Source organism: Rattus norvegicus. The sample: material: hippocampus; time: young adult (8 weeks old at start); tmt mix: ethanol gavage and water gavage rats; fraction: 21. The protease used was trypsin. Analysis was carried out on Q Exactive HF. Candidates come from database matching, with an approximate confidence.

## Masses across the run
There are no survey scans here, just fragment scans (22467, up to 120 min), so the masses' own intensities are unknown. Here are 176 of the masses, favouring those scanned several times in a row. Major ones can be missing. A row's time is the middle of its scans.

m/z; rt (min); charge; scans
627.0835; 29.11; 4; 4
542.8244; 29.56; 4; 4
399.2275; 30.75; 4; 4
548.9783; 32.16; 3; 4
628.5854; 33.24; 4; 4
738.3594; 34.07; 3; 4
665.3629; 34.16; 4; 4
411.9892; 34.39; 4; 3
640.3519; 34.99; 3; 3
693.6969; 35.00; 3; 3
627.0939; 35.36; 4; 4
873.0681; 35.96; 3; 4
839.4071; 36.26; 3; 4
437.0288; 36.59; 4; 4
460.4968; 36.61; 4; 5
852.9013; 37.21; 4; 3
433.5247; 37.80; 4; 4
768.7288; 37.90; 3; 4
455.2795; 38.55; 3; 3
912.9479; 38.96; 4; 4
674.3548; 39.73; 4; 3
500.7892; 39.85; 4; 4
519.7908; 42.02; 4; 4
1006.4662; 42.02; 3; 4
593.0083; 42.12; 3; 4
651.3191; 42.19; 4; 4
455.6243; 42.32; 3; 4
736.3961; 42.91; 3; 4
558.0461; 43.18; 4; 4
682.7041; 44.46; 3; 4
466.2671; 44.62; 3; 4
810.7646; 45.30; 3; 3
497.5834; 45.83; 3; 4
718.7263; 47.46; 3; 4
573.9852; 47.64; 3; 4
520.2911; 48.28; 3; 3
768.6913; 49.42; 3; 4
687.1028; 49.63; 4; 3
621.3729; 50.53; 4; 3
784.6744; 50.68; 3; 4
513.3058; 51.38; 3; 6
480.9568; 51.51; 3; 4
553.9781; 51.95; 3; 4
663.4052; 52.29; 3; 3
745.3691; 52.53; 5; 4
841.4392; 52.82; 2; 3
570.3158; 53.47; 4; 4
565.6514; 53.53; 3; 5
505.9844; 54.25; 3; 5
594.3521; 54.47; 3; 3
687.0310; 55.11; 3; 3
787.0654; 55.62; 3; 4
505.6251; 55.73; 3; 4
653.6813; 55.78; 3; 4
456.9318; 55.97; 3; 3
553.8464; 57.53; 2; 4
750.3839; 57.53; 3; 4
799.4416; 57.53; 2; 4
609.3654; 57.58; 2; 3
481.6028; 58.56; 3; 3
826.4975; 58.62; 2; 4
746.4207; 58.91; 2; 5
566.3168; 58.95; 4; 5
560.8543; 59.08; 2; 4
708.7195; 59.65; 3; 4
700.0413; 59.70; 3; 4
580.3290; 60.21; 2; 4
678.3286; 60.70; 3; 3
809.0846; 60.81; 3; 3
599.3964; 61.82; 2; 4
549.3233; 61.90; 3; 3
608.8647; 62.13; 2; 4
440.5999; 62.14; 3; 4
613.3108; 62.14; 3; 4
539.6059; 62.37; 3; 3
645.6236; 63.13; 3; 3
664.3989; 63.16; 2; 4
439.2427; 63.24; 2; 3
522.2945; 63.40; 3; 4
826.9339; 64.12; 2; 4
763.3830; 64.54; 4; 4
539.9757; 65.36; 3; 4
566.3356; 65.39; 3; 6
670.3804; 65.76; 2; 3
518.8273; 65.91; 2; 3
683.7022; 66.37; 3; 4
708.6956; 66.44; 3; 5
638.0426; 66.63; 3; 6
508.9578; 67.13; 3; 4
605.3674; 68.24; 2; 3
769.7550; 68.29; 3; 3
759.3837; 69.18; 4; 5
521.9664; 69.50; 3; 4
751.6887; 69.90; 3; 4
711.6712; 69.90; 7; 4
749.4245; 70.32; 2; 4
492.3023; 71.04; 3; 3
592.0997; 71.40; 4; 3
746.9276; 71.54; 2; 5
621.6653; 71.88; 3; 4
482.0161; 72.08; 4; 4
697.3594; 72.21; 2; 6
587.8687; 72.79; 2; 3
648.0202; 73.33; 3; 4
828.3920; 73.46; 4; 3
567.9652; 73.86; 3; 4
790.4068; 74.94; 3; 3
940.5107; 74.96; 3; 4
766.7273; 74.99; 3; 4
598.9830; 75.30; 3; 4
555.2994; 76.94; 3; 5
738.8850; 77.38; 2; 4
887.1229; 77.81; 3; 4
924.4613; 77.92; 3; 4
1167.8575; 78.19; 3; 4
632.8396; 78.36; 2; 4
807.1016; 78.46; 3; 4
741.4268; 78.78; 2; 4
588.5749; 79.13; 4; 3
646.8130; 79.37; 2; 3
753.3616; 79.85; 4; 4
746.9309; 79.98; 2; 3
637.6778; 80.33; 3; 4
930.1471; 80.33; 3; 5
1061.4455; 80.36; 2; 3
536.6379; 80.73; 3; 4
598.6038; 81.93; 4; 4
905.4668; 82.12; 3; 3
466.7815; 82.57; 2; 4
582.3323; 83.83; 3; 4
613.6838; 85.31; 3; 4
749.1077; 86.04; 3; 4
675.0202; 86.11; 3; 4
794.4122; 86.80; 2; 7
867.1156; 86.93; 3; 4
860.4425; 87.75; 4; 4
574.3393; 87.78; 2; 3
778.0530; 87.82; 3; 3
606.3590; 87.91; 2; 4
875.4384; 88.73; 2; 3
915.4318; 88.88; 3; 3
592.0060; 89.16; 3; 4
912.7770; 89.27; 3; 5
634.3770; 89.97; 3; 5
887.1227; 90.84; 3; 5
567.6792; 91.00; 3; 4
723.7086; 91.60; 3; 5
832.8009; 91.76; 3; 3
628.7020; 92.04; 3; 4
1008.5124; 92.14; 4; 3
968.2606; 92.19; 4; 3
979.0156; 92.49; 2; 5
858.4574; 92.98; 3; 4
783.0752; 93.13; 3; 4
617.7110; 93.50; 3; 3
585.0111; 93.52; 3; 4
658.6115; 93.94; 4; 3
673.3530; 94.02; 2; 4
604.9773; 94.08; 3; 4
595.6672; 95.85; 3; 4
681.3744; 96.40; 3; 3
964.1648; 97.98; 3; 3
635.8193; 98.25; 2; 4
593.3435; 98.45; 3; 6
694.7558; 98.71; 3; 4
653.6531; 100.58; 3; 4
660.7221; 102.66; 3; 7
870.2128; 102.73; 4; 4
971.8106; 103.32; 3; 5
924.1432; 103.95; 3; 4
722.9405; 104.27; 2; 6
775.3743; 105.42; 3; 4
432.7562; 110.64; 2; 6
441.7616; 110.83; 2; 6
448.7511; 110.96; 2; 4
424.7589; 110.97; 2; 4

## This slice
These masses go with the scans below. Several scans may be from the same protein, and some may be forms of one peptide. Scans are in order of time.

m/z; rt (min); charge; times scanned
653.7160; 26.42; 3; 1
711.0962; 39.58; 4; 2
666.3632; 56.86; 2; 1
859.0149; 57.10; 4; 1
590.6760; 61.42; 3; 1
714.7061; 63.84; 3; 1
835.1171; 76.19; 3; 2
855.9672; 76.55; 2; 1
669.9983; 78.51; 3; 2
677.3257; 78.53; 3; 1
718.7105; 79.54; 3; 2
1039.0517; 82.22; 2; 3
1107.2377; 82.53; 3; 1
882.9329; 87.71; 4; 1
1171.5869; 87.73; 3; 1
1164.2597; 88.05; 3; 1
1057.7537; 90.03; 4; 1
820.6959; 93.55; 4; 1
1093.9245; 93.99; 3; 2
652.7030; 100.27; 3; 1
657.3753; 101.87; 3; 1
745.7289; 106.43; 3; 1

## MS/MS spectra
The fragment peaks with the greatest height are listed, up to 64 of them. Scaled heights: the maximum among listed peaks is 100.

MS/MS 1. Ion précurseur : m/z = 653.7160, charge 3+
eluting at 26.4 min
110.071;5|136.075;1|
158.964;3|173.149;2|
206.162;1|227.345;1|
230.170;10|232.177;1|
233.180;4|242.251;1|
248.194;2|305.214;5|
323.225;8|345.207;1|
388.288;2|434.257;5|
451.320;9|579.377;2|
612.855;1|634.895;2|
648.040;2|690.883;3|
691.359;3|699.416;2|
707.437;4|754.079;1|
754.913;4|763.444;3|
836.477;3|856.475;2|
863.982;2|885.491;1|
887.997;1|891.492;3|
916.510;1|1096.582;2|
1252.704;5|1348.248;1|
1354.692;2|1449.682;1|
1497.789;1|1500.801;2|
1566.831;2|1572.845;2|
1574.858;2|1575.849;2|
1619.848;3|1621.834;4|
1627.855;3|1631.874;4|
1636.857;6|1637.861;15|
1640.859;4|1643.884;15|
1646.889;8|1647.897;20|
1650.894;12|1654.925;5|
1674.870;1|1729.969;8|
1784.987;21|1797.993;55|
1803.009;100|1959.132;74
Ions assigned:
451.32	y(1)+
579.38	y(2)+
707.44	y(3)+
836.48	y(4)+
634.90	y(5)++
699.42	y(6)++
763.44	y(7)++
434.26	b(1)+
691.36	b(3)+
1252.70	b(5)+
690.88	b(6)++
754.91	b(7)++
648.04	prec-NH3+++
1959.13	prec+
305.21	intact tag
Proposed sequence: [TMTpro]-EQEK[TMTpro]EQQK[TMTpro] (strong, 90%)
Source protein: TBC1 domain family, member 10b (Predicted) (Tbc1d10b, A6I9M3)

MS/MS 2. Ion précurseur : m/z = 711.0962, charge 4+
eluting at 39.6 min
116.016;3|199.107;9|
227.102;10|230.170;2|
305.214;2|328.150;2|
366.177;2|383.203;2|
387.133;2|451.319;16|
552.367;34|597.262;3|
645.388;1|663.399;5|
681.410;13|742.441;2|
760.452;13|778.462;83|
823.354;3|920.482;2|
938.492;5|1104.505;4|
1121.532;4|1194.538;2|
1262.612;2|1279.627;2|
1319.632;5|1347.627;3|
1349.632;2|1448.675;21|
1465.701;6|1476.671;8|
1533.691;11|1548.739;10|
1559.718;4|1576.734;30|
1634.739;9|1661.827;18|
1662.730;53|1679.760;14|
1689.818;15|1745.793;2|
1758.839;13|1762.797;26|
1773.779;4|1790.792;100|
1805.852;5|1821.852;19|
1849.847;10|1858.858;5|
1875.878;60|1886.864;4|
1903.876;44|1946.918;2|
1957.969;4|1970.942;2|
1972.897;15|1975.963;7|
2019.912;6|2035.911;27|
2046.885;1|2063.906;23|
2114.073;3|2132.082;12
Ions assigned:
451.32	y(1)+
552.37	y(2)+
681.41	y(3)+
778.46	y(4)+
938.49	y(5)+
597.26	b(5)+
823.35	b(7)+
1121.53	b(10)+
1347.63	b(12)+
1476.67	b(13)+
1533.69	b(14)+
1662.73	b(15)+
1790.79	b(16)+
1903.88	b(17)+
2063.91	b(18)+
663.40	y(3)-H2O+
760.45	y(4)-H2O+
920.48	y(5)-H2O+
1104.51	b(10)-NH3+
1773.78	b(16)-NH3+
1886.86	b(17)-NH3+
2046.89	b(18)-NH3+
1319.63	a(12)+
1448.68	a(13)+
1634.74	a(15)+
1762.80	a(16)+
1875.88	a(17)+
2035.91	a(18)+
199.11	internal-PE-CO
227.10	internal-PE
328.15	internal-PET
383.20	internal-PER
387.13	internal-C[Carbamidomethyl]PE
305.21	intact tag
Proposed sequence: [Acetyl]-GDPERPEAARPEEGEQLC[Carbamidomethyl]PETK[TMTpro] (very strong, 99%)
Source protein: ribonucleoside-diphosphate reductase (Rrm2b, D4ADQ1)

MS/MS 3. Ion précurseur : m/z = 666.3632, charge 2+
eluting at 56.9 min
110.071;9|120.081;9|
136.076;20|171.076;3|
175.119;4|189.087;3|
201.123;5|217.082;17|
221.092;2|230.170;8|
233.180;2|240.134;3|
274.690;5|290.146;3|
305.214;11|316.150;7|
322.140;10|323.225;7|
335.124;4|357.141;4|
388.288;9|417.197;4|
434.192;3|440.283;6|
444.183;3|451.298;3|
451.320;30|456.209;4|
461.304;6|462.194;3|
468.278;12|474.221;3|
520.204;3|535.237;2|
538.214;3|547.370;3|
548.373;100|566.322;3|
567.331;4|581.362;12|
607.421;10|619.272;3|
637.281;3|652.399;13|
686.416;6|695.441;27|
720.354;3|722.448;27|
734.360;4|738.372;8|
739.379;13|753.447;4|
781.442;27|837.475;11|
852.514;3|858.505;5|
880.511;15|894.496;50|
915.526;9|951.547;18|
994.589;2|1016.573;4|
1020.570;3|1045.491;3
Ions assigned:
451.32	y(1)+
548.37	y(2)+
695.44	y(3)+
858.51	y(4)+
915.53	y(5)+
1016.57	y(6)+
217.08	b(2)+
316.15	b(3)+
417.20	b(4)+
474.22	b(5)+
637.28	b(6)+
456.21	b(5)-H2O+
619.27	b(6)-H2O+
189.09	a(2)+
322.14	internal-TGY
120.08	immonium F
136.08	immonium Y
305.21	intact tag
Proposed sequence: TDVTGYFPK[TMTpro] (very strong, 99%)
Source protein: Lysosomal alpha-glucosidase (Gaa, Q6P7A9)

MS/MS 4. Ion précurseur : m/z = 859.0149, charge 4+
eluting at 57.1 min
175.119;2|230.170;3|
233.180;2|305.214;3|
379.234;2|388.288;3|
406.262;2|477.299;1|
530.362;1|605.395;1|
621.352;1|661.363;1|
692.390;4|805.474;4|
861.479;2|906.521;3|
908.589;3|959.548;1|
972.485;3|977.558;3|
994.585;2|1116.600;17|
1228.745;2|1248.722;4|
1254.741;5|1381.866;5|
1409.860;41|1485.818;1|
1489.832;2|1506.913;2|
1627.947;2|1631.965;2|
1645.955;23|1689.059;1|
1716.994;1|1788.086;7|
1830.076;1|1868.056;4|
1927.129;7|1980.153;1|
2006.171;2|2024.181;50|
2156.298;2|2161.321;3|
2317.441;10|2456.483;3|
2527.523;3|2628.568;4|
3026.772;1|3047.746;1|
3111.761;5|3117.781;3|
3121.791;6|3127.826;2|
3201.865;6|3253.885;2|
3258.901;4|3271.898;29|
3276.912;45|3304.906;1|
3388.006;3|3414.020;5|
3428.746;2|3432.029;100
Ions assigned:
175.12	y(1)+
661.36	y(7)+
861.48	y(9)+
1116.60	y(12)+
1645.96	y(14)+
1716.99	y(15)+
1830.08	y(16)+
1927.13	y(17)+
2024.18	y(18)+
2456.48	y(19)+
1228.75	y(19)++
2527.52	y(20)+
2628.57	y(21)+
406.26	b(1)+
477.30	b(2)+
621.35	b(4)+
692.39	b(5)+
805.47	b(6)+
906.52	b(7)+
977.56	b(8)+
1409.86	b(9)+
1506.91	b(10)+
1788.09	b(13)+
2317.44	b(15)+
3258.90	b(26)+
1627.95	y(14)-H2O+
2006.17	y(18)-H2O+
959.55	b(8)-H2O+
1381.87	a(9)+
379.23	internal-PPLA
530.36	internal-K[TMTpro]P
605.40	internal-TAK[TMTpro]
908.59	internal-PPLAPK[TMTpro]
305.21	intact tag
Proposed sequence: [TMTpro]-TASGALTAK[TMTpro]PPLAPK[TMTpro]PGTTVASGVTAR (very strong, 99%)
Source protein: TBC1 domain family, member 10b (Predicted) (Tbc1d10b, A6I9M3)

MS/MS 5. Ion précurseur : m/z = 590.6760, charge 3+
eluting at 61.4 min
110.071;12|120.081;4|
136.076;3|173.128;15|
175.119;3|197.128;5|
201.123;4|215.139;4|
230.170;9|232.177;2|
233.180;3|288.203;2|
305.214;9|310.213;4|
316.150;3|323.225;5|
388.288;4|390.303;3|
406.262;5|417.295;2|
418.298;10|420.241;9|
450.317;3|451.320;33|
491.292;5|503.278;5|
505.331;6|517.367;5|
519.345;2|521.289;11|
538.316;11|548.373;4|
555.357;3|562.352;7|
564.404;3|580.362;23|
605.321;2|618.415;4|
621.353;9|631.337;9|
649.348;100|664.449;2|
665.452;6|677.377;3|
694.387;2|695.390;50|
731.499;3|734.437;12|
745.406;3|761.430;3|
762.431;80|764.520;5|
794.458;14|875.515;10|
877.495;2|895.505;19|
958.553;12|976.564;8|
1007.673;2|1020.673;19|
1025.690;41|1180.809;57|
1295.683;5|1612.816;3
Ions assigned:
451.32	y(1)+
580.36	y(2)+
695.39	y(3)+
794.46	y(4)+
895.51	y(5)+
420.24	b(1)+
521.29	b(2)+
649.35	b(3)+
762.43	b(4)+
875.52	b(5)+
976.56	b(6)+
562.35	y(2)-H2O+
677.38	y(3)-H2O+
877.50	y(5)-H2O+
503.28	b(2)-H2O+
631.34	b(3)-H2O+
745.41	b(4)-NH3+
958.55	b(6)-H2O+
621.35	a(3)+
734.44	a(4)+
173.13	internal-TV-CO
197.13	internal-IT-H2O
201.12	internal-TV
215.14	internal-IT
316.15	internal-TVD
305.21	intact tag
Proposed sequence: [TMTpro]-DTQLITVDEK[TMTpro] (very strong, 99%)
Source protein: NADH dehydrogenase [ubiquinone] iron-sulfur protein 4, mitochondrial (Ndufs4, Q5XIF3)

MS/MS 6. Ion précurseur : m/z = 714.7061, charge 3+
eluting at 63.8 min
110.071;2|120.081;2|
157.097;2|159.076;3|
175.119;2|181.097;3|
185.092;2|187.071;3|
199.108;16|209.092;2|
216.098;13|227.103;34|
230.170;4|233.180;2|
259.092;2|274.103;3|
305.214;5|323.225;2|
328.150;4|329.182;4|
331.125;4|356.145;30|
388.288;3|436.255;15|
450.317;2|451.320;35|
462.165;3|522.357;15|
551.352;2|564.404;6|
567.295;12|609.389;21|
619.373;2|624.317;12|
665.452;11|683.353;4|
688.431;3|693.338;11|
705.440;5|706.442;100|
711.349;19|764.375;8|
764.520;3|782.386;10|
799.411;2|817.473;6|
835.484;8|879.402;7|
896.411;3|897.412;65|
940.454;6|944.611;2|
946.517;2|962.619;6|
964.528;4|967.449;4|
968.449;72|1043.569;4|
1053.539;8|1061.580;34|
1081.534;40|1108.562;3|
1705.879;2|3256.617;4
Ions assigned:
451.32	y(1)+
522.36	y(2)+
609.39	y(3)+
706.44	y(4)+
835.48	y(5)+
964.53	y(6)+
1061.58	y(7)+
436.26	b(1)+
567.30	b(2)+
624.32	b(3)+
711.35	b(4)+
782.39	b(5)+
897.41	b(6)+
968.45	b(7)+
1081.53	b(8)+
688.43	y(4)-H2O+
817.47	y(5)-H2O+
946.52	y(6)-H2O+
1043.57	y(7)-H2O+
693.34	b(4)-H2O+
764.38	b(5)-H2O+
879.40	b(6)-H2O+
683.35	a(4)+
940.45	a(7)+
1053.54	a(8)+
157.10	internal-PS-CO
159.08	internal-SA
185.09	internal-PS
187.07	internal-AD
199.11	internal-PE-CO
209.09	internal-PE-H2O
216.10	internal-GSA
227.10	internal-PE
259.09	internal-EE
274.10	internal-SAD
331.13	internal-GSAD
356.15	internal-PEE
305.21	intact tag
Proposed sequence: [TMTpro]-MMGSADALPEEPSAK[TMTpro] (very strong, 99%)
Source protein: Ubiquitin carboxyl-terminal hydrolase (Usp14, Q5U2N2)

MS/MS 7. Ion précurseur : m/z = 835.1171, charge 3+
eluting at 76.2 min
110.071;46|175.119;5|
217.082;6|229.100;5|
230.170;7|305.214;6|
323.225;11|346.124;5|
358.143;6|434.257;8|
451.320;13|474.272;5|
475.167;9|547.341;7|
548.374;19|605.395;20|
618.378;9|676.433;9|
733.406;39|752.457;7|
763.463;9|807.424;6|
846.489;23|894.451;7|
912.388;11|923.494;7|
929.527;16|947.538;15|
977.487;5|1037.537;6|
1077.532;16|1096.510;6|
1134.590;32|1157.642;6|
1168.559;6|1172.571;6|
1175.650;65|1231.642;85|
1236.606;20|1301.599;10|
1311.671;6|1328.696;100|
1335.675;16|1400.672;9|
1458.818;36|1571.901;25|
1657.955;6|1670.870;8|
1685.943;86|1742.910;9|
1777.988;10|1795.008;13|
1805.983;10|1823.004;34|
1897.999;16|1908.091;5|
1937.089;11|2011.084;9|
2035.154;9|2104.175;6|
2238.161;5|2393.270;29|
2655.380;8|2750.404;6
Ions assigned:
451.32	y(1)+
548.37	y(2)+
605.40	y(3)+
676.43	y(4)+
763.46	y(5)+
923.49	y(6)+
1037.54	y(7)+
1134.59	y(8)+
1231.64	y(9)+
1328.70	y(10)+
434.26	b(1)+
547.34	b(2)+
618.38	b(3)+
733.41	b(4)+
846.49	b(5)+
947.54	b(6)+
1175.65	b(8)+
1311.67	y(10)-NH3+
929.53	b(6)-H2O+
1157.64	b(8)-H2O+
305.21	intact tag
Proposed sequence: [TMTpro]-ELADITLDPPPNC[Carbamidomethyl]SAGPK[TMTpro] (very strong, 99%)
Source protein: Ubiquitin-conjugating enzyme E2E 1 (Ube2e1, A0ABK0LLZ6)

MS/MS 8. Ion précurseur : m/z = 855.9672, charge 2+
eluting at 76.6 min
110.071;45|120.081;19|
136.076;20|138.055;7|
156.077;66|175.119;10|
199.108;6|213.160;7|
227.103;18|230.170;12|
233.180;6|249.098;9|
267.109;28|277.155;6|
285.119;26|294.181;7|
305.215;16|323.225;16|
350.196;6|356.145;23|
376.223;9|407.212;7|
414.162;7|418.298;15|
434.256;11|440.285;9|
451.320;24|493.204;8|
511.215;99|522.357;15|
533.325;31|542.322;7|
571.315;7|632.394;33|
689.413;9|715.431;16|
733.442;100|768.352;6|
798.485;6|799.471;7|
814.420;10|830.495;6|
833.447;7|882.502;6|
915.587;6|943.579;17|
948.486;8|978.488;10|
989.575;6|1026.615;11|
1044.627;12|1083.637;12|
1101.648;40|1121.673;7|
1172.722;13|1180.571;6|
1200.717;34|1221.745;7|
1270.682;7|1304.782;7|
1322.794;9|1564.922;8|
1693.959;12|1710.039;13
Ions assigned:
156.08	y(1)+
285.12	y(2)+
414.16	y(3)+
511.22	y(4)+
768.35	y(7)+
978.49	y(9)+
418.30	b(1)+
533.33	b(2)+
632.39	b(3)+
733.44	b(4)+
830.50	b(5)+
943.58	b(6)+
1044.63	b(7)+
1101.65	b(8)+
1200.72	b(9)+
267.11	y(2)-H2O+
493.20	y(4)-H2O+
715.43	b(4)-H2O+
1026.62	b(7)-H2O+
1083.64	b(8)-H2O+
915.59	a(6)+
1172.72	a(9)+
199.11	internal-TP
227.10	internal-PE
356.15	internal-PEE
110.07	immonium H
305.22	intact tag
Proposed sequence: [TMTpro]-LDVTPLTGVPEEH (very strong, 99%)
Source protein: NADH dehydrogenase [ubiquinone] iron-sulfur protein 4, mitochondrial (Ndufs4, Q5XIF3)

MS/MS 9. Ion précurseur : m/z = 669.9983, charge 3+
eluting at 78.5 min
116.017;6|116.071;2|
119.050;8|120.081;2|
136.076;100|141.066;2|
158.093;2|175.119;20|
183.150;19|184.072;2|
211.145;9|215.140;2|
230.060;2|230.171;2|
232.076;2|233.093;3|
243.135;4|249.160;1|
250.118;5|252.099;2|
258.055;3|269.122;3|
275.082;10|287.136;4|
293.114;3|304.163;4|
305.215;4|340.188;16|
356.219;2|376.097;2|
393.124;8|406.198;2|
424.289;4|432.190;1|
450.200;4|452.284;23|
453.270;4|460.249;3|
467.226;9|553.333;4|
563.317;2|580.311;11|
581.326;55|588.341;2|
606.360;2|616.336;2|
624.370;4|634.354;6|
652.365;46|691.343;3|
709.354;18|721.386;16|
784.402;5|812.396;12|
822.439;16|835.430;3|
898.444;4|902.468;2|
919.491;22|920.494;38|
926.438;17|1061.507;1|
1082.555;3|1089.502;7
Ions assigned:
175.12	y(1)+
304.16	y(2)+
467.23	y(3)+
580.31	y(4)+
709.35	y(5)+
822.44	y(6)+
919.49	y(7)+
460.25	y(7)++
1082.56	y(8)+
452.28	b(1)+
581.33	b(2)+
652.37	b(3)+
812.40	b(4)+
926.44	b(5)+
1089.50	b(6)+
158.09	y(1)-NH3+
287.14	y(2)-NH3+
450.20	y(3)-NH3+
691.34	y(5)-H2O+
902.47	y(7)-NH3+
563.32	b(2)-H2O+
634.35	b(3)-H2O+
424.29	a(1)+
553.33	a(2)+
624.37	a(3)+
784.40	a(4)+
898.44	a(5)+
1061.51	a(6)+
183.15	internal-PL-CO
211.15	internal-PL
215.14	internal-LE-CO
232.08	internal-AC[Carbamidomethyl]
243.14	internal-LE
275.08	internal-C[Carbamidomethyl]N
293.11	internal-YE
340.19	internal-PLE
356.22	internal-LEL
406.20	internal-ELY
453.27	internal-PLEL
616.34	internal-PLELY
120.08	immonium F
136.08	immonium Y
305.22	intact tag
Proposed sequence: [TMTpro]-FEAC[Carbamidomethyl]NYPLELYER (very strong, 99%)
Source protein: Protein kinase C gamma type (Prkcg, P63319)

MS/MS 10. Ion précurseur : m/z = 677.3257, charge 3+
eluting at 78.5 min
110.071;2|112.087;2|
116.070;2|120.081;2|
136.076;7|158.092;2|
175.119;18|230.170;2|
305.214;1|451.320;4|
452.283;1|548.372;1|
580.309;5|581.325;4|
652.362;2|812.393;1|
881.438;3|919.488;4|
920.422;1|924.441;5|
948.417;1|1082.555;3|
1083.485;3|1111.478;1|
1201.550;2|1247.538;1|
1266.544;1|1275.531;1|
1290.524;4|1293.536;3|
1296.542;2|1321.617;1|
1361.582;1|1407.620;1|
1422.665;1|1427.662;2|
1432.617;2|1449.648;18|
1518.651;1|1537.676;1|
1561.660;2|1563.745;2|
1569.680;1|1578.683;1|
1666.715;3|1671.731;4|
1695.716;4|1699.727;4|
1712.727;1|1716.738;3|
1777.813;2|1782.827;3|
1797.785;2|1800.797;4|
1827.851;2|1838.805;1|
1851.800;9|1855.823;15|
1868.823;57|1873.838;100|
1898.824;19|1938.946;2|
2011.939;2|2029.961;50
Ions assigned: no ion series assigned
Proposed sequence: none found

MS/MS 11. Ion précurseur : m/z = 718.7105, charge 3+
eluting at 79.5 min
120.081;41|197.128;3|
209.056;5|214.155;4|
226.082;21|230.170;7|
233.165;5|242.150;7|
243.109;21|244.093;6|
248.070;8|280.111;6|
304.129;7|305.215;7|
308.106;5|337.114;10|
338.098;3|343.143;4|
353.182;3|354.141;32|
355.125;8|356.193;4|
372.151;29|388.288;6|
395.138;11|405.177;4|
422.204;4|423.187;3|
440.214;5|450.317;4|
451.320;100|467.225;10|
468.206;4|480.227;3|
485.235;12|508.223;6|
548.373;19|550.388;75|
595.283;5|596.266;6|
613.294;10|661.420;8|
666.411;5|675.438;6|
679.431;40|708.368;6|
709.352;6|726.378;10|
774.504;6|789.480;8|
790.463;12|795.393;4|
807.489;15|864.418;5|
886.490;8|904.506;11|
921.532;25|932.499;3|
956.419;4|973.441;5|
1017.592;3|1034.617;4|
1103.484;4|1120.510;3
Ions assigned:
451.32	y(1)+
550.39	y(2)+
679.43	y(3)+
807.49	y(4)+
921.53	y(5)+
1034.62	y(6)+
244.09	b(2)+
372.15	b(3)+
485.24	b(4)+
613.29	b(5)+
726.38	b(6)+
973.44	b(8)+
1120.51	b(9)+
661.42	y(3)-H2O+
789.48	y(4)-H2O+
790.46	y(4)-NH3+
904.51	y(5)-NH3+
1017.59	y(6)-NH3+
226.08	b(2)-H2O+
354.14	b(3)-H2O+
355.13	b(3)-NH3+
467.23	b(4)-H2O+
468.21	b(4)-NH3+
595.28	b(5)-H2O+
596.27	b(5)-NH3+
708.37	b(6)-H2O+
709.35	b(6)-NH3+
795.39	b(7)-H2O+
956.42	b(8)-NH3+
1103.48	b(9)-NH3+
214.16	internal-QL-CO
242.15	internal-QL
243.11	internal-NQ
248.07	internal-SC[Carbamidomethyl]
280.11	internal-C[Carbamidomethyl]F-CO
308.11	internal-C[Carbamidomethyl]F
356.19	internal-NQL
395.14	internal-SC[Carbamidomethyl]F
508.22	internal-LSC[Carbamidomethyl]F
120.08	immonium F
305.22	intact tag
Proposed sequence: ENQLQLSC[Carbamidomethyl]FINQEVK[TMTpro] (very strong, 99%)
Source protein: Ubiquitin carboxyl-terminal hydrolase (Usp14, Q5U2N2)

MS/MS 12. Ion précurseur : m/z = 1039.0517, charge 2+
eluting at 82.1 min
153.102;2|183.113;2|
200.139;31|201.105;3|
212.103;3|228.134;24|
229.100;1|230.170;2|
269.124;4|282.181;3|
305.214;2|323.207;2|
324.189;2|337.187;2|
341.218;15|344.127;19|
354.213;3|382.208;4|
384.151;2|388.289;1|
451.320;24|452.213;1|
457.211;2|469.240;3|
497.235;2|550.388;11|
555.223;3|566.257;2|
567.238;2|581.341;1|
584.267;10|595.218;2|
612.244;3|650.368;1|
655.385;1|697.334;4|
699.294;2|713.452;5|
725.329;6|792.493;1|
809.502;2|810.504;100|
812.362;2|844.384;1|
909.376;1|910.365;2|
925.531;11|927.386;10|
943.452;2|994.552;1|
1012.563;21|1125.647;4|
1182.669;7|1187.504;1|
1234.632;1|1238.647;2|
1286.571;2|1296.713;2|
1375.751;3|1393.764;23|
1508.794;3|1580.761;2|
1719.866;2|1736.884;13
Ions assigned:
451.32	y(1)+
550.39	y(2)+
713.45	y(3)+
810.50	y(4)+
925.53	y(5)+
1012.56	y(6)+
1125.65	y(7)+
1182.67	y(8)+
1296.71	y(9)+
1393.76	y(10)+
1508.79	y(11)+
1736.88	y(13)+
228.13	b(2)+
341.22	b(3)+
792.49	y(4)-H2O+
994.55	y(6)-H2O+
1375.75	y(10)-H2O+
1719.87	y(13)-NH3+
323.21	b(3)-H2O+
324.19	b(3)-NH3+
200.14	a(2)+
201.11	internal-PM-CO
212.10	internal-PN
229.10	internal-PM
269.12	internal-PNG
344.13	internal-PMD
382.21	internal-PNGL
384.15	internal-DPNG
457.21	internal-IPMD
469.24	internal-PNGLS
555.22	internal-PMDPN
584.27	internal-PNGLSD
612.24	internal-PMDPNG
305.21	intact tag
Proposed sequence: NLIPMDPNGLSDPYVK[TMTpro] (very strong, 99%)
Source protein: Protein kinase C gamma type (Prkcg, P63319) (or a close relative)

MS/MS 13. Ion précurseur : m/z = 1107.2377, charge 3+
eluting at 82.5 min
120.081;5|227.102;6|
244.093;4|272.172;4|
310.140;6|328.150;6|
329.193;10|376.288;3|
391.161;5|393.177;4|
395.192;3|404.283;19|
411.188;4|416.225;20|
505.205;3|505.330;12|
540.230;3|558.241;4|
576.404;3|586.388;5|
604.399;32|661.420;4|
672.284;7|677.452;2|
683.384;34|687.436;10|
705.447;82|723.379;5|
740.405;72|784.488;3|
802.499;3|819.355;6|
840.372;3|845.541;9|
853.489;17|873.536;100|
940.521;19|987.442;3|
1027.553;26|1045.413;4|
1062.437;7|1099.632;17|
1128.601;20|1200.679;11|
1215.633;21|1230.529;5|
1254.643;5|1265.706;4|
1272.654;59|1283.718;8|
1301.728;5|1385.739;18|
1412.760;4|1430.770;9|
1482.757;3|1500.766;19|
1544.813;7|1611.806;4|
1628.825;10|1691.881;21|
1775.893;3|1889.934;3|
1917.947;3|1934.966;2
Ions assigned:
272.17	y(2)+
329.19	y(3)+
416.23	y(4)+
683.38	y(7)+
740.41	y(8)+
853.49	y(9)+
940.52	y(10)+
1027.55	y(11)+
1128.60	y(12)+
1215.63	y(13)+
1272.65	y(14)+
1385.74	y(15)+
1500.77	y(16)+
1628.83	y(17)+
1775.89	y(18)+
1889.93	y(19)+
404.28	b(1)+
505.33	b(2)+
604.40	b(3)+
705.45	b(4)+
802.50	b(5)+
873.54	b(6)+
1099.63	b(8)+
1200.68	b(9)+
1301.73	b(10)+
1430.77	b(11)+
1544.81	b(12)+
1691.88	b(13)+
1934.97	b(15)+
723.38	y(8)-NH3+
1254.64	y(14)-H2O+
1482.76	y(16)-H2O+
1611.81	y(17)-NH3+
586.39	b(3)-H2O+
687.44	b(4)-H2O+
784.49	b(5)-H2O+
1283.72	b(10)-H2O+
1412.76	b(11)-H2O+
1917.95	b(15)-NH3+
376.29	a(1)+
576.40	a(3)+
677.45	a(4)+
845.54	a(6)+
227.10	internal-PE
244.09	internal-EN
310.14	internal-PET-H2O
328.15	internal-PET
391.16	internal-ENF
395.19	internal-PAPE
505.21	internal-NFQD
558.24	internal-PETTE
672.28	internal-PETTEN
120.08	immonium F
Proposed sequence: [TMTpro]-VTVTPAPETTENFQDLGSTSSLGPGISGPR (very strong, 99%)
Source protein: TBC1 domain family, member 10b (Predicted) (Tbc1d10b, A6I9M3)

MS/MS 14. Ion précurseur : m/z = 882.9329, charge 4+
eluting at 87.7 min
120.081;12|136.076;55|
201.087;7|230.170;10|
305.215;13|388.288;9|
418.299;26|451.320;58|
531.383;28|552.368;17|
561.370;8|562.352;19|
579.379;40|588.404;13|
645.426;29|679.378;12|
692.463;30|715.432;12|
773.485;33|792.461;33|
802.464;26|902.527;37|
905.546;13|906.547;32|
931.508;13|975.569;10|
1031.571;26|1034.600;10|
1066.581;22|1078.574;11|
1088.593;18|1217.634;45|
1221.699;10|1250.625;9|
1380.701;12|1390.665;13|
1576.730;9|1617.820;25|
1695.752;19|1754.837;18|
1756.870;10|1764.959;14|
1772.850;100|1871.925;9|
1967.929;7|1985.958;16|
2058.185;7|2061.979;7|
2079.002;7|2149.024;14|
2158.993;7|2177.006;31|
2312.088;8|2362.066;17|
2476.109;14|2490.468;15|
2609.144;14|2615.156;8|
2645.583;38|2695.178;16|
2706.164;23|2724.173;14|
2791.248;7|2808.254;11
Ions assigned:
451.32	y(1)+
579.38	y(2)+
692.46	y(3)+
1576.73	y(11)+
1772.85	y(13)+
1871.93	y(14)+
1985.96	y(15)+
2149.02	y(16)+
2312.09	y(17)+
418.30	b(1)+
531.38	b(2)+
645.43	b(3)+
773.49	b(4)+
902.53	b(5)+
1031.57	b(6)+
1088.59	b(7)+
1217.63	b(8)+
1380.70	b(9)+
1756.87	b(12)+
2177.01	b(16)+
2724.17	b(21)+
561.37	y(2)-H2O+
562.35	y(2)-NH3+
1034.60	y(6)-H2O+
1754.84	y(13)-H2O+
2158.99	b(16)-H2O+
2706.16	b(21)-H2O+
136.08	immonium Y
305.22	intact tag
Proposed sequence: [TMTpro]-LLNQEEGEYYNVPVADADNC[Carbamidomethyl]SLLQK[TMTpro] with a calcium ion in place of two protons (+37.947 Da); the site is not settled (strong, 90%)
Source protein: Protein kinase C gamma type (Prkcg, P63319)

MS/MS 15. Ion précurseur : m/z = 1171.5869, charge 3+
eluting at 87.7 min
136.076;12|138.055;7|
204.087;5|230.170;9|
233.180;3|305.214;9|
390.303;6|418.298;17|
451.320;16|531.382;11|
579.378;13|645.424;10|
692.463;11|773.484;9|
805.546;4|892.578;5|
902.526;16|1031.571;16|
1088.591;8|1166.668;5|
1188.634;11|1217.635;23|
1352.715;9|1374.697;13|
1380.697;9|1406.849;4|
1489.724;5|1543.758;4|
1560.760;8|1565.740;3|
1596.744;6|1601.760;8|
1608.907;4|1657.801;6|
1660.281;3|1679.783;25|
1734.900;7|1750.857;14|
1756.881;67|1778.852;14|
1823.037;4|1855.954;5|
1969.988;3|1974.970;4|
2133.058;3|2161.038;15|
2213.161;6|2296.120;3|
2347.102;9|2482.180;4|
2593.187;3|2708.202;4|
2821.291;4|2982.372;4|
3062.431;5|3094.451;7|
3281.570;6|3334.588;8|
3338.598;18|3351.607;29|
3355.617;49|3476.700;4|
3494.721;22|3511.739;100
Relative to scan 14, this peptide measures about 15.96 Da lighter. The peaks in common include that scan's b(6)+, b(7)+, b(8)+, b(9)+, b(12)+, y(1)+, y(2)+ and y(3)+. Shifted by that mass: that scan's b(16)+ to 2161.04, b(21)+ to 2708.20, y(11)+ to 1560.76, y(14)+ to 1855.95, y(15)+ to 1969.99.
Ions assigned:
451.32	y(1)+
579.38	y(2)+
692.46	y(3)+
805.55	y(4)+
892.58	y(5)+
1352.72	y(9)+
1489.72	y(10)+
1560.76	y(11)+
1855.95	y(14)+
1969.99	y(15)+
2133.06	y(16)+
2296.12	y(17)+
2482.18	y(19)+
2982.37	y(23)+
418.30	b(1)+
531.38	b(2)+
645.42	b(3)+
773.48	b(4)+
902.53	b(5)+
1031.57	b(6)+
1088.59	b(7)+
1217.64	b(8)+
1380.70	b(9)+
1543.76	b(10)+
1657.80	b(11)+
1756.88	b(12)+
2161.04	b(16)+
2347.10	b(18)+
2708.20	b(21)+
2821.29	b(22)+
3062.43	b(24)+
390.30	a(1)+
136.08	immonium Y
305.21	intact tag
Proposed sequence: [TMTpro]-LLNQEEGEYYNVPVADADNC[Carbamidomethyl]SLLQK[TMTpro], carrying a sodium ion in place of a proton (+21.982 Da) at an undetermined site (strong, 90%)
Source protein: Protein kinase C gamma type (Prkcg, P63319)

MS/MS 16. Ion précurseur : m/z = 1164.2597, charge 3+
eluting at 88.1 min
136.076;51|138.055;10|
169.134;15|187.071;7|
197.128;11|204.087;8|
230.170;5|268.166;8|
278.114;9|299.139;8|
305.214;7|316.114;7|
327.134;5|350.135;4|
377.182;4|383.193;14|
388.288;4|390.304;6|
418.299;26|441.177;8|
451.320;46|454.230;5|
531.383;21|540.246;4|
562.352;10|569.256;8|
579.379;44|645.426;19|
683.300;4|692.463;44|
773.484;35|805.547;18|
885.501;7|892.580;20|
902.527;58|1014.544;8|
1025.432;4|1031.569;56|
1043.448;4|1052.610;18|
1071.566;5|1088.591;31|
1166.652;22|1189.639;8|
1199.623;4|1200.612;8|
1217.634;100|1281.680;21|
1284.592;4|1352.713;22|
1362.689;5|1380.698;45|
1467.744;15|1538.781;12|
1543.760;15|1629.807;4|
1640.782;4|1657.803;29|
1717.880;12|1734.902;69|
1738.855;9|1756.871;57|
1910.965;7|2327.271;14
Compared with scan 15, this peptide measures about 21.98 Da lighter. Recurring here: that scan's b(11)+, b(12)+, y(1)+, y(2)+, y(3)+, y(4)+, y(5)+ and y(9)+. Moved by the same mass: that scan's y(10)+ to 1467.74, y(11)+ to 1538.78.
Ions assigned:
451.32	y(1)+
579.38	y(2)+
692.46	y(3)+
805.55	y(4)+
892.58	y(5)+
1052.61	y(6)+
1166.65	y(7)+
1281.68	y(8)+
1352.71	y(9)+
1467.74	y(10)+
1538.78	y(11)+
1734.90	y(13)+
418.30	b(1)+
531.38	b(2)+
645.43	b(3)+
773.48	b(4)+
902.53	b(5)+
1031.57	b(6)+
1088.59	b(7)+
1217.63	b(8)+
1380.70	b(9)+
1543.76	b(10)+
1657.80	b(11)+
1756.87	b(12)+
562.35	y(2)-NH3+
1717.88	y(13)-NH3+
885.50	b(5)-NH3+
1014.54	b(6)-NH3+
1071.57	b(7)-NH3+
1199.62	b(8)-H2O+
1200.61	b(8)-NH3+
1362.69	b(9)-H2O+
1640.78	b(11)-NH3+
1738.86	b(12)-H2O+
390.30	a(1)+
1189.64	a(8)+
1629.81	a(11)+
169.13	internal-VP-CO
187.07	internal-EG
197.13	internal-VP
268.17	internal-PVA
278.11	internal-YN
299.14	internal-YY-CO
316.11	internal-EEG
327.13	internal-YY
350.14	internal-GEY
377.18	internal-YNV
383.19	internal-PVAD
441.18	internal-YYN
454.23	internal-PVADA
540.25	internal-YYNV
569.26	internal-PVADAD
136.08	immonium Y
305.21	intact tag
Proposed sequence: [TMTpro]-LLNQEEGEYYNVPVADADNC[Carbamidomethyl]SLLQK[TMTpro] (very strong, 99%)
Source protein: Protein kinase C gamma type (Prkcg, P63319)

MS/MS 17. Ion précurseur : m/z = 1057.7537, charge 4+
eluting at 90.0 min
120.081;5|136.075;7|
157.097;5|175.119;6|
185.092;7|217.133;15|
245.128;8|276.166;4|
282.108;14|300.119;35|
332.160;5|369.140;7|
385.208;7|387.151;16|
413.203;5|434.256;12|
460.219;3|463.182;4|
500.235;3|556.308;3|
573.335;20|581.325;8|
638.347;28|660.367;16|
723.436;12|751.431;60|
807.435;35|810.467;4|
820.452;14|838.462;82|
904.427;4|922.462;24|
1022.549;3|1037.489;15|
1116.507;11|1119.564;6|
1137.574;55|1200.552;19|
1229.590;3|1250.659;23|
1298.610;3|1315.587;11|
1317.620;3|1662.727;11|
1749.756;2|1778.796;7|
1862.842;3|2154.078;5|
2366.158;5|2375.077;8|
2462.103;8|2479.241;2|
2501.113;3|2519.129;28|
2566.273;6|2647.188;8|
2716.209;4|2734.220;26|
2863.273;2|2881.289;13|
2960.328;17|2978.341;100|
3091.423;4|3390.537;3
Ions assigned:
175.12	y(1)+
276.17	y(2)+
573.34	y(5)+
660.37	y(6)+
807.44	y(7)+
922.46	y(8)+
1037.49	y(9)+
1200.55	y(10)+
1315.59	y(11)+
1662.73	y(14)+
1749.76	y(15)+
1862.84	y(16)+
2375.08	y(21)+
2462.10	y(22)+
2519.13	y(23)+
2647.19	y(24)+
2734.22	y(25)+
2881.29	y(26)+
2978.34	y(27)+
3091.42	y(28)+
3390.54	y(31)+
434.26	b(1)+
581.33	b(2)+
638.35	b(3)+
751.43	b(4)+
838.46	b(5)+
1022.55	b(7)+
1137.57	b(8)+
1250.66	b(9)+
2154.08	b(18)+
2366.16	b(20)+
2479.24	b(21)+
2566.27	b(22)+
556.31	y(5)-NH3+
2501.11	y(23)-H2O+
2716.21	y(25)-H2O+
2863.27	y(26)-H2O+
2960.33	y(27)-H2O+
820.45	b(5)-H2O+
1119.56	b(8)-H2O+
723.44	a(4)+
810.47	a(5)+
157.10	internal-SP-CO
185.09	internal-SP
217.13	internal-PF-CO
245.13	internal-PF
282.11	internal-PSD-H2O
300.12	internal-PSD
332.16	internal-PFS
385.21	internal-ISPS
387.15	internal-SPSD
413.20	internal-PSDI
460.22	internal-PFSQ
463.18	internal-PSYD
120.08	immonium F
136.08	immonium Y
Proposed sequence: [TMTpro]-EFGISPSDIPFSQGSGSRPDLSPSYDYDDFSPSITR (very strong, 99%)
Source protein: Kinesin-like protein (rCG_44775, A6I5I0)

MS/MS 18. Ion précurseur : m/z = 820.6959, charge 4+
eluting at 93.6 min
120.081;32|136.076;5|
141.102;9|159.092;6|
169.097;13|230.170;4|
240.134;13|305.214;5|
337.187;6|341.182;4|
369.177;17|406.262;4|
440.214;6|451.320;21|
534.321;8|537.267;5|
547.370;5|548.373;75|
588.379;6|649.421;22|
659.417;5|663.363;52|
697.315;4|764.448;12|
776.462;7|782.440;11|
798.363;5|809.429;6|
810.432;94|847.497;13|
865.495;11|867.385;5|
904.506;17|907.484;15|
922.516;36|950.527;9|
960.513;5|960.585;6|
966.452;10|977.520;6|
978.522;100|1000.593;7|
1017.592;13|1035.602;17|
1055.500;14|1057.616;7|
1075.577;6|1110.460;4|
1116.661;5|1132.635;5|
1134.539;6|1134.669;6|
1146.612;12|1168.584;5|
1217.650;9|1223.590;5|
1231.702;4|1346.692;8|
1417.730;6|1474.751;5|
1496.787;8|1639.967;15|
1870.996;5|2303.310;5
Ions assigned:
451.32	y(1)+
548.37	y(2)+
649.42	y(3)+
764.45	y(4)+
865.50	y(5)+
922.52	y(6)+
1035.60	y(7)+
1134.67	y(8)+
406.26	b(1)+
534.32	b(2)+
663.36	b(3)+
810.43	b(4)+
907.48	b(5)+
978.52	b(6)+
1075.58	b(7)+
1146.61	b(8)+
1217.65	b(9)+
1346.69	b(10)+
1417.73	b(11)+
1474.75	b(12)+
904.51	y(6)-H2O+
1017.59	y(7)-H2O+
1116.66	y(8)-H2O+
960.51	b(6)-H2O+
782.44	a(4)+
950.53	a(6)+
141.10	internal-PA-CO
169.10	internal-PA
240.13	internal-APA
337.19	internal-PAPA
369.18	internal-PAAE
440.21	internal-PAAEA
537.27	internal-PAPAAE
120.08	immonium F
305.21	intact tag
Proposed sequence: [TMTpro]-TQEFPAPAAEAGAETSVALVLGTDTPK[TMTpro] (very strong, 99%)
Source protein: TBC1 domain family, member 10b (Predicted) (Tbc1d10b, A6I9M3)

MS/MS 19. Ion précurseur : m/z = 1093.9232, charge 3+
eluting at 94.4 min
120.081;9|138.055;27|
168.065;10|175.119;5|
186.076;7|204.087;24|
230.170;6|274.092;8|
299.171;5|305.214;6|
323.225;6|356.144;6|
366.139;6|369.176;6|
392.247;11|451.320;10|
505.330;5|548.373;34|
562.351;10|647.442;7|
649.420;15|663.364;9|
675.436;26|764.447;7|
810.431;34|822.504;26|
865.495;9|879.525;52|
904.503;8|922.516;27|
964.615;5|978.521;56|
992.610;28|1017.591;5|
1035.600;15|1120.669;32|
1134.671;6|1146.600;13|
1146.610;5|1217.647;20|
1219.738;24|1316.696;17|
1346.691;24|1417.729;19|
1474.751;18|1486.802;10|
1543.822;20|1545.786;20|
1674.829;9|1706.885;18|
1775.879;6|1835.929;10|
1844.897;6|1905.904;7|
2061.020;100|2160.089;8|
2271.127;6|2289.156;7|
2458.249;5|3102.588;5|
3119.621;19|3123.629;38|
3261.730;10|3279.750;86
The same neutral mass as scan 18, in a different charge state. The peaks in common include that scan's y(1)+, y(2)+, y(3)+, y(4)+, y(5)+, y(6)+, y(7)+ and y(8)+.
Ions assigned:
451.32	y(1)+
548.37	y(2)+
649.42	y(3)+
764.45	y(4)+
865.50	y(5)+
922.52	y(6)+
1035.60	y(7)+
1134.67	y(8)+
663.36	b(3)+
810.43	b(4)+
978.52	b(6)+
1146.61	b(8)+
1217.65	b(9)+
1346.69	b(10)+
1417.73	b(11)+
1474.75	b(12)+
1545.79	b(13)+
1674.83	b(14)+
1775.88	b(15)+
904.50	y(6)-H2O+
1017.59	y(7)-H2O+
1844.90	b(16)-H2O+
3279.75	prec+
369.18	internal-PAAE
120.08	immonium F
305.21	intact tag
Proposed sequence: [TMTpro]-TQEFPAPAAEAGAETSVALVLGTDTPK[TMTpro] (very strong, 99%)
Source protein: TBC1 domain family, member 10b (Predicted) (Tbc1d10b, A6I9M3)

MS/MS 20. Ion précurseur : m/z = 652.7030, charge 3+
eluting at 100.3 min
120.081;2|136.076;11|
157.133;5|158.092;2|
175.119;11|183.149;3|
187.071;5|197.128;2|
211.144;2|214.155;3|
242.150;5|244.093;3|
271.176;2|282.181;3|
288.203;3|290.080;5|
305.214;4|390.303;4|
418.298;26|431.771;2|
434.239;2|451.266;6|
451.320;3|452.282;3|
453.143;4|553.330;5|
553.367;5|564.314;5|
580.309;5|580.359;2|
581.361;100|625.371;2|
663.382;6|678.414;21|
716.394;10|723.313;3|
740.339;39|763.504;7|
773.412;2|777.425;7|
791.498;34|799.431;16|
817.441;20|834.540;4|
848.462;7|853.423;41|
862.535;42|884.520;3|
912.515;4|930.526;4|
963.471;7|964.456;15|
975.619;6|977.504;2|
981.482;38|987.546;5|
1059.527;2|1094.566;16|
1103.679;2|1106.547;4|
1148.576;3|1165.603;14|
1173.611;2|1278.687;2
Ions assigned:
175.12	y(1)+
288.20	y(2)+
451.27	y(3)+
580.31	y(4)+
740.34	y(5)+
853.42	y(6)+
981.48	y(7)+
1094.57	y(8)+
1165.60	y(9)+
1278.69	y(10)+
418.30	b(1)+
581.36	b(2)+
678.41	b(3)+
791.50	b(4)+
862.54	b(5)+
975.62	b(6)+
1103.68	b(7)+
158.09	y(1)-NH3+
271.18	y(2)-NH3+
434.24	y(3)-NH3+
723.31	y(5)-NH3+
963.47	y(7)-H2O+
964.46	y(7)-NH3+
1148.58	y(9)-NH3+
390.30	a(1)+
553.37	a(2)+
763.50	a(4)+
834.54	a(5)+
183.15	internal-PL-CO
211.14	internal-PL
214.16	internal-IQ-CO
242.15	internal-IQ
282.18	internal-PLA
290.08	internal-C[Carbamidomethyl]E
453.14	internal-C[Carbamidomethyl]EY
136.08	immonium Y
305.21	intact tag
Proposed sequence: [TMTpro]-LYPLAIQIC[Carbamidomethyl]EYLR (very strong, 99%)
Source protein: Vacuolar protein sorting-associated protein 16 homolog (Vps16, A6HQ90)

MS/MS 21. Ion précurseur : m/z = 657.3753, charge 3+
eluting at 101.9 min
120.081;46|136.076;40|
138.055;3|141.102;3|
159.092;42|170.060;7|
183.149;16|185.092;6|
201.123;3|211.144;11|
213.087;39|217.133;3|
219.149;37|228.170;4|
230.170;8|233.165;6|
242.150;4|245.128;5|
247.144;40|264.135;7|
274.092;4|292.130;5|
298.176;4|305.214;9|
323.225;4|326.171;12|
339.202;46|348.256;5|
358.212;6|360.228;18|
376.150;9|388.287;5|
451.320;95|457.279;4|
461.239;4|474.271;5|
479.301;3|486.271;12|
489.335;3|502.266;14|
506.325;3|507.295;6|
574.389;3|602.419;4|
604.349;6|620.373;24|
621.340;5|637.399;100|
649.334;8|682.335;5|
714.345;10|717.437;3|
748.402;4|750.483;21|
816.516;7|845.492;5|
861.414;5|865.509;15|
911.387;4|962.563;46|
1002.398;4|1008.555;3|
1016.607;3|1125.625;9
Ions assigned:
451.32	y(1)+
637.40	y(2)+
750.48	y(3)+
865.51	y(4)+
962.56	y(5)+
1125.63	y(6)+
247.14	b(2)+
360.23	b(3)+
507.30	b(4)+
604.35	b(5)+
717.44	b(6)+
845.49	b(7)+
1008.56	b(8)+
620.37	y(2)-NH3+
219.15	a(2)+
479.30	a(4)+
183.15	internal-PI-CO
185.09	internal-PD-CO
211.14	internal-PI
213.09	internal-PD
217.13	internal-FP-CO
242.15	internal-IQ
245.13	internal-FP
264.14	internal-QY-CO
292.13	internal-QY
326.17	internal-PDI
339.20	internal-PIQ
358.21	internal-IFP
376.15	internal-YPD
457.28	internal-VIFP
486.27	internal-FPIQ
502.27	internal-PIQY
714.35	internal-PIQYPD
120.08	immonium F
136.08	immonium Y
159.09	immonium W
305.21	intact tag
Proposed sequence: FVIFPIQYPDIWK[TMTpro] (very strong, 99%)
Source protein: ribonucleoside-diphosphate reductase (Rrm2b, D4ADQ1)

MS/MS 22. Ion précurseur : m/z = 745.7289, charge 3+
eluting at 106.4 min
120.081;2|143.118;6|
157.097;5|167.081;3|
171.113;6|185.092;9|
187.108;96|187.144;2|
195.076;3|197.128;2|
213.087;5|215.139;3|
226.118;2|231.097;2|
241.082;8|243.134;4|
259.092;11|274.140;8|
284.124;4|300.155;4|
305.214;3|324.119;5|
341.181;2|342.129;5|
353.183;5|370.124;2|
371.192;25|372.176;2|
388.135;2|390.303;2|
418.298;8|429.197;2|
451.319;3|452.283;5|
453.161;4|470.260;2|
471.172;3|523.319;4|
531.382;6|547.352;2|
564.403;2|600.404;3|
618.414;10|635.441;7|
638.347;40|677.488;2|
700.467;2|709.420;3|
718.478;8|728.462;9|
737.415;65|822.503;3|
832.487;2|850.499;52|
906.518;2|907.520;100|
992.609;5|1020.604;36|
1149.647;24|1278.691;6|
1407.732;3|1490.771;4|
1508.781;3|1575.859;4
Ions assigned:
187.11	y(2)+
274.14	y(3)+
371.19	y(4)+
470.26	y(5)+
452.28	b(1)+
523.32	b(2)+
638.35	b(3)+
737.42	b(4)+
850.50	b(5)+
907.52	b(6)+
1020.60	b(7)+
1149.65	b(8)+
1278.69	b(9)+
1407.73	b(10)+
1508.78	b(11)+
353.18	y(4)-H2O+
832.49	b(5)-H2O+
1490.77	b(11)-H2O+
709.42	a(4)+
822.50	a(5)+
992.61	a(7)+
143.12	internal-LG-CO
157.10	internal-PS-CO
167.08	internal-PS-H2O
171.11	internal-LG
185.09	internal-PS
187.14	internal-TL-CO
197.13	internal-VP
213.09	internal-ET-H2O
215.14	internal-TL
231.10	internal-ET
241.08	internal-EE-H2O
243.13	internal-LE
259.09	internal-EE
300.16	internal-GLE
341.18	internal-GSVP
370.12	internal-EEE-H2O
372.18	internal-LEE
388.14	internal-EEE
429.20	internal-GLEE
120.08	immonium F
305.21	intact tag
Proposed sequence: [TMTpro]-FADVLGLEEETLGSVPSPA (very strong, 99%)
Source protein: Ubiquitin carboxyl-terminal hydrolase isozyme L1 (Uchl1, Q00981)

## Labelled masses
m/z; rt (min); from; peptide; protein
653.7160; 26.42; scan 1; [TMTpro]-EQEK[TMTpro]EQQK[TMTpro]; Tbc1d10b
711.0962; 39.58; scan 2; [Acetyl]-GDPERPEAARPEEGEQLC[Carbamidomethyl]PETK[TMTpro]; Rrm2b
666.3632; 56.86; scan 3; TDVTGYFPK[TMTpro]; Gaa
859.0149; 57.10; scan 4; [TMTpro]-TASGALTAK[TMTpro]PPLAPK[TMTpro]PGTTVASGVTAR; Tbc1d10b
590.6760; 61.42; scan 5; [TMTpro]-DTQLITVDEK[TMTpro]; Ndufs4
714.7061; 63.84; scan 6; [TMTpro]-MMGSADALPEEPSAK[TMTpro]; Usp14
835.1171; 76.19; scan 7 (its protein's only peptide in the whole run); [TMTpro]-ELADITLDPPPNC[Carbamidomethyl]SAGPK[TMTpro]; Ube2e1 (rests on one peptide)
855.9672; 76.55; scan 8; [TMTpro]-LDVTPLTGVPEEH; Ndufs4
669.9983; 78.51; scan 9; [TMTpro]-FEAC[Carbamidomethyl]NYPLELYER; Prkcg
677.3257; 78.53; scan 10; unassigned; -
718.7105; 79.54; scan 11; ENQLQLSC[Carbamidomethyl]FINQEVK[TMTpro]; Usp14
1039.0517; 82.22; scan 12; NLIPMDPNGLSDPYVK[TMTpro]; Prkcg (or a close relative)
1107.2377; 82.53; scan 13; [TMTpro]-VTVTPAPETTENFQDLGSTSSLGPGISGPR; Tbc1d10b
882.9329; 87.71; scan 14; [TMTpro]-LLNQEEGEYYNVPVADADNC[Carbamidomethyl]SLLQK[TMTpro] with a calcium ion in place of two protons (+37.947 Da) (unlocalised); Prkcg
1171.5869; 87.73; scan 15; [TMTpro]-LLNQEEGEYYNVPVADADNC[Carbamidomethyl]SLLQK[TMTpro], carrying a sodium ion in place of a proton (+21.982 Da) at an undetermined site; Prkcg
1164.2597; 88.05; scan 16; [TMTpro]-LLNQEEGEYYNVPVADADNC[Carbamidomethyl]SLLQK[TMTpro]; Prkcg
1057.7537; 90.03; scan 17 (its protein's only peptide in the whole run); [TMTpro]-EFGISPSDIPFSQGSGSRPDLSPSYDYDDFSPSITR; Kinesin-like protein (A6I5I0) (rests on one peptide)
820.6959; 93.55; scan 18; [TMTpro]-TQEFPAPAAEAGAETSVALVLGTDTPK[TMTpro]; Tbc1d10b
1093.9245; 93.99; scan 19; [TMTpro]-TQEFPAPAAEAGAETSVALVLGTDTPK[TMTpro]; Tbc1d10b
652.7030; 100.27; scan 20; [TMTpro]-LYPLAIQIC[Carbamidomethyl]EYLR; Vps16
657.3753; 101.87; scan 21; FVIFPIQYPDIWK[TMTpro]; Rrm2b
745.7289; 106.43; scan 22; [TMTpro]-FADVLGLEEETLGSVPSPA; Uchl1

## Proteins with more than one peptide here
- Scans 1, 4, 13, 18 and 19: 4 peptides of TBC1 domain family, member 10b (Predicted) (Tbc1d10b, A6I9M3). These scans cover residues 95-121, 143-169, 214-243 and 742-749 of its 795 residues.
- Scans 2 and 21: 2 peptides of ribonucleoside-diphosphate reductase (Rrm2b, D4ADQ1). These scans cover residues 2-23 and 42-54 of its 351 residues.
- Scans 5 and 8: 2 peptides of NADH dehydrogenase [ubiquinone] iron-sulfur protein 4, mitochondrial (Ndufs4, Q5XIF3). These scans cover residues 49-71 of its 175 residues.
- Scans 6 and 11: 2 peptides of Ubiquitin carboxyl-terminal hydrolase (Usp14, Q5U2N2). These scans cover residues 71-85 and 270-284 of its 493 residues.
- Scans 9, 12, 14, 15 and 16: 3 peptides of Protein kinase C gamma type (Prkcg, P63319). These scans cover residues 182-197 and 277-314 of its 697 residues. 1 of the peptides could also come from a close relative.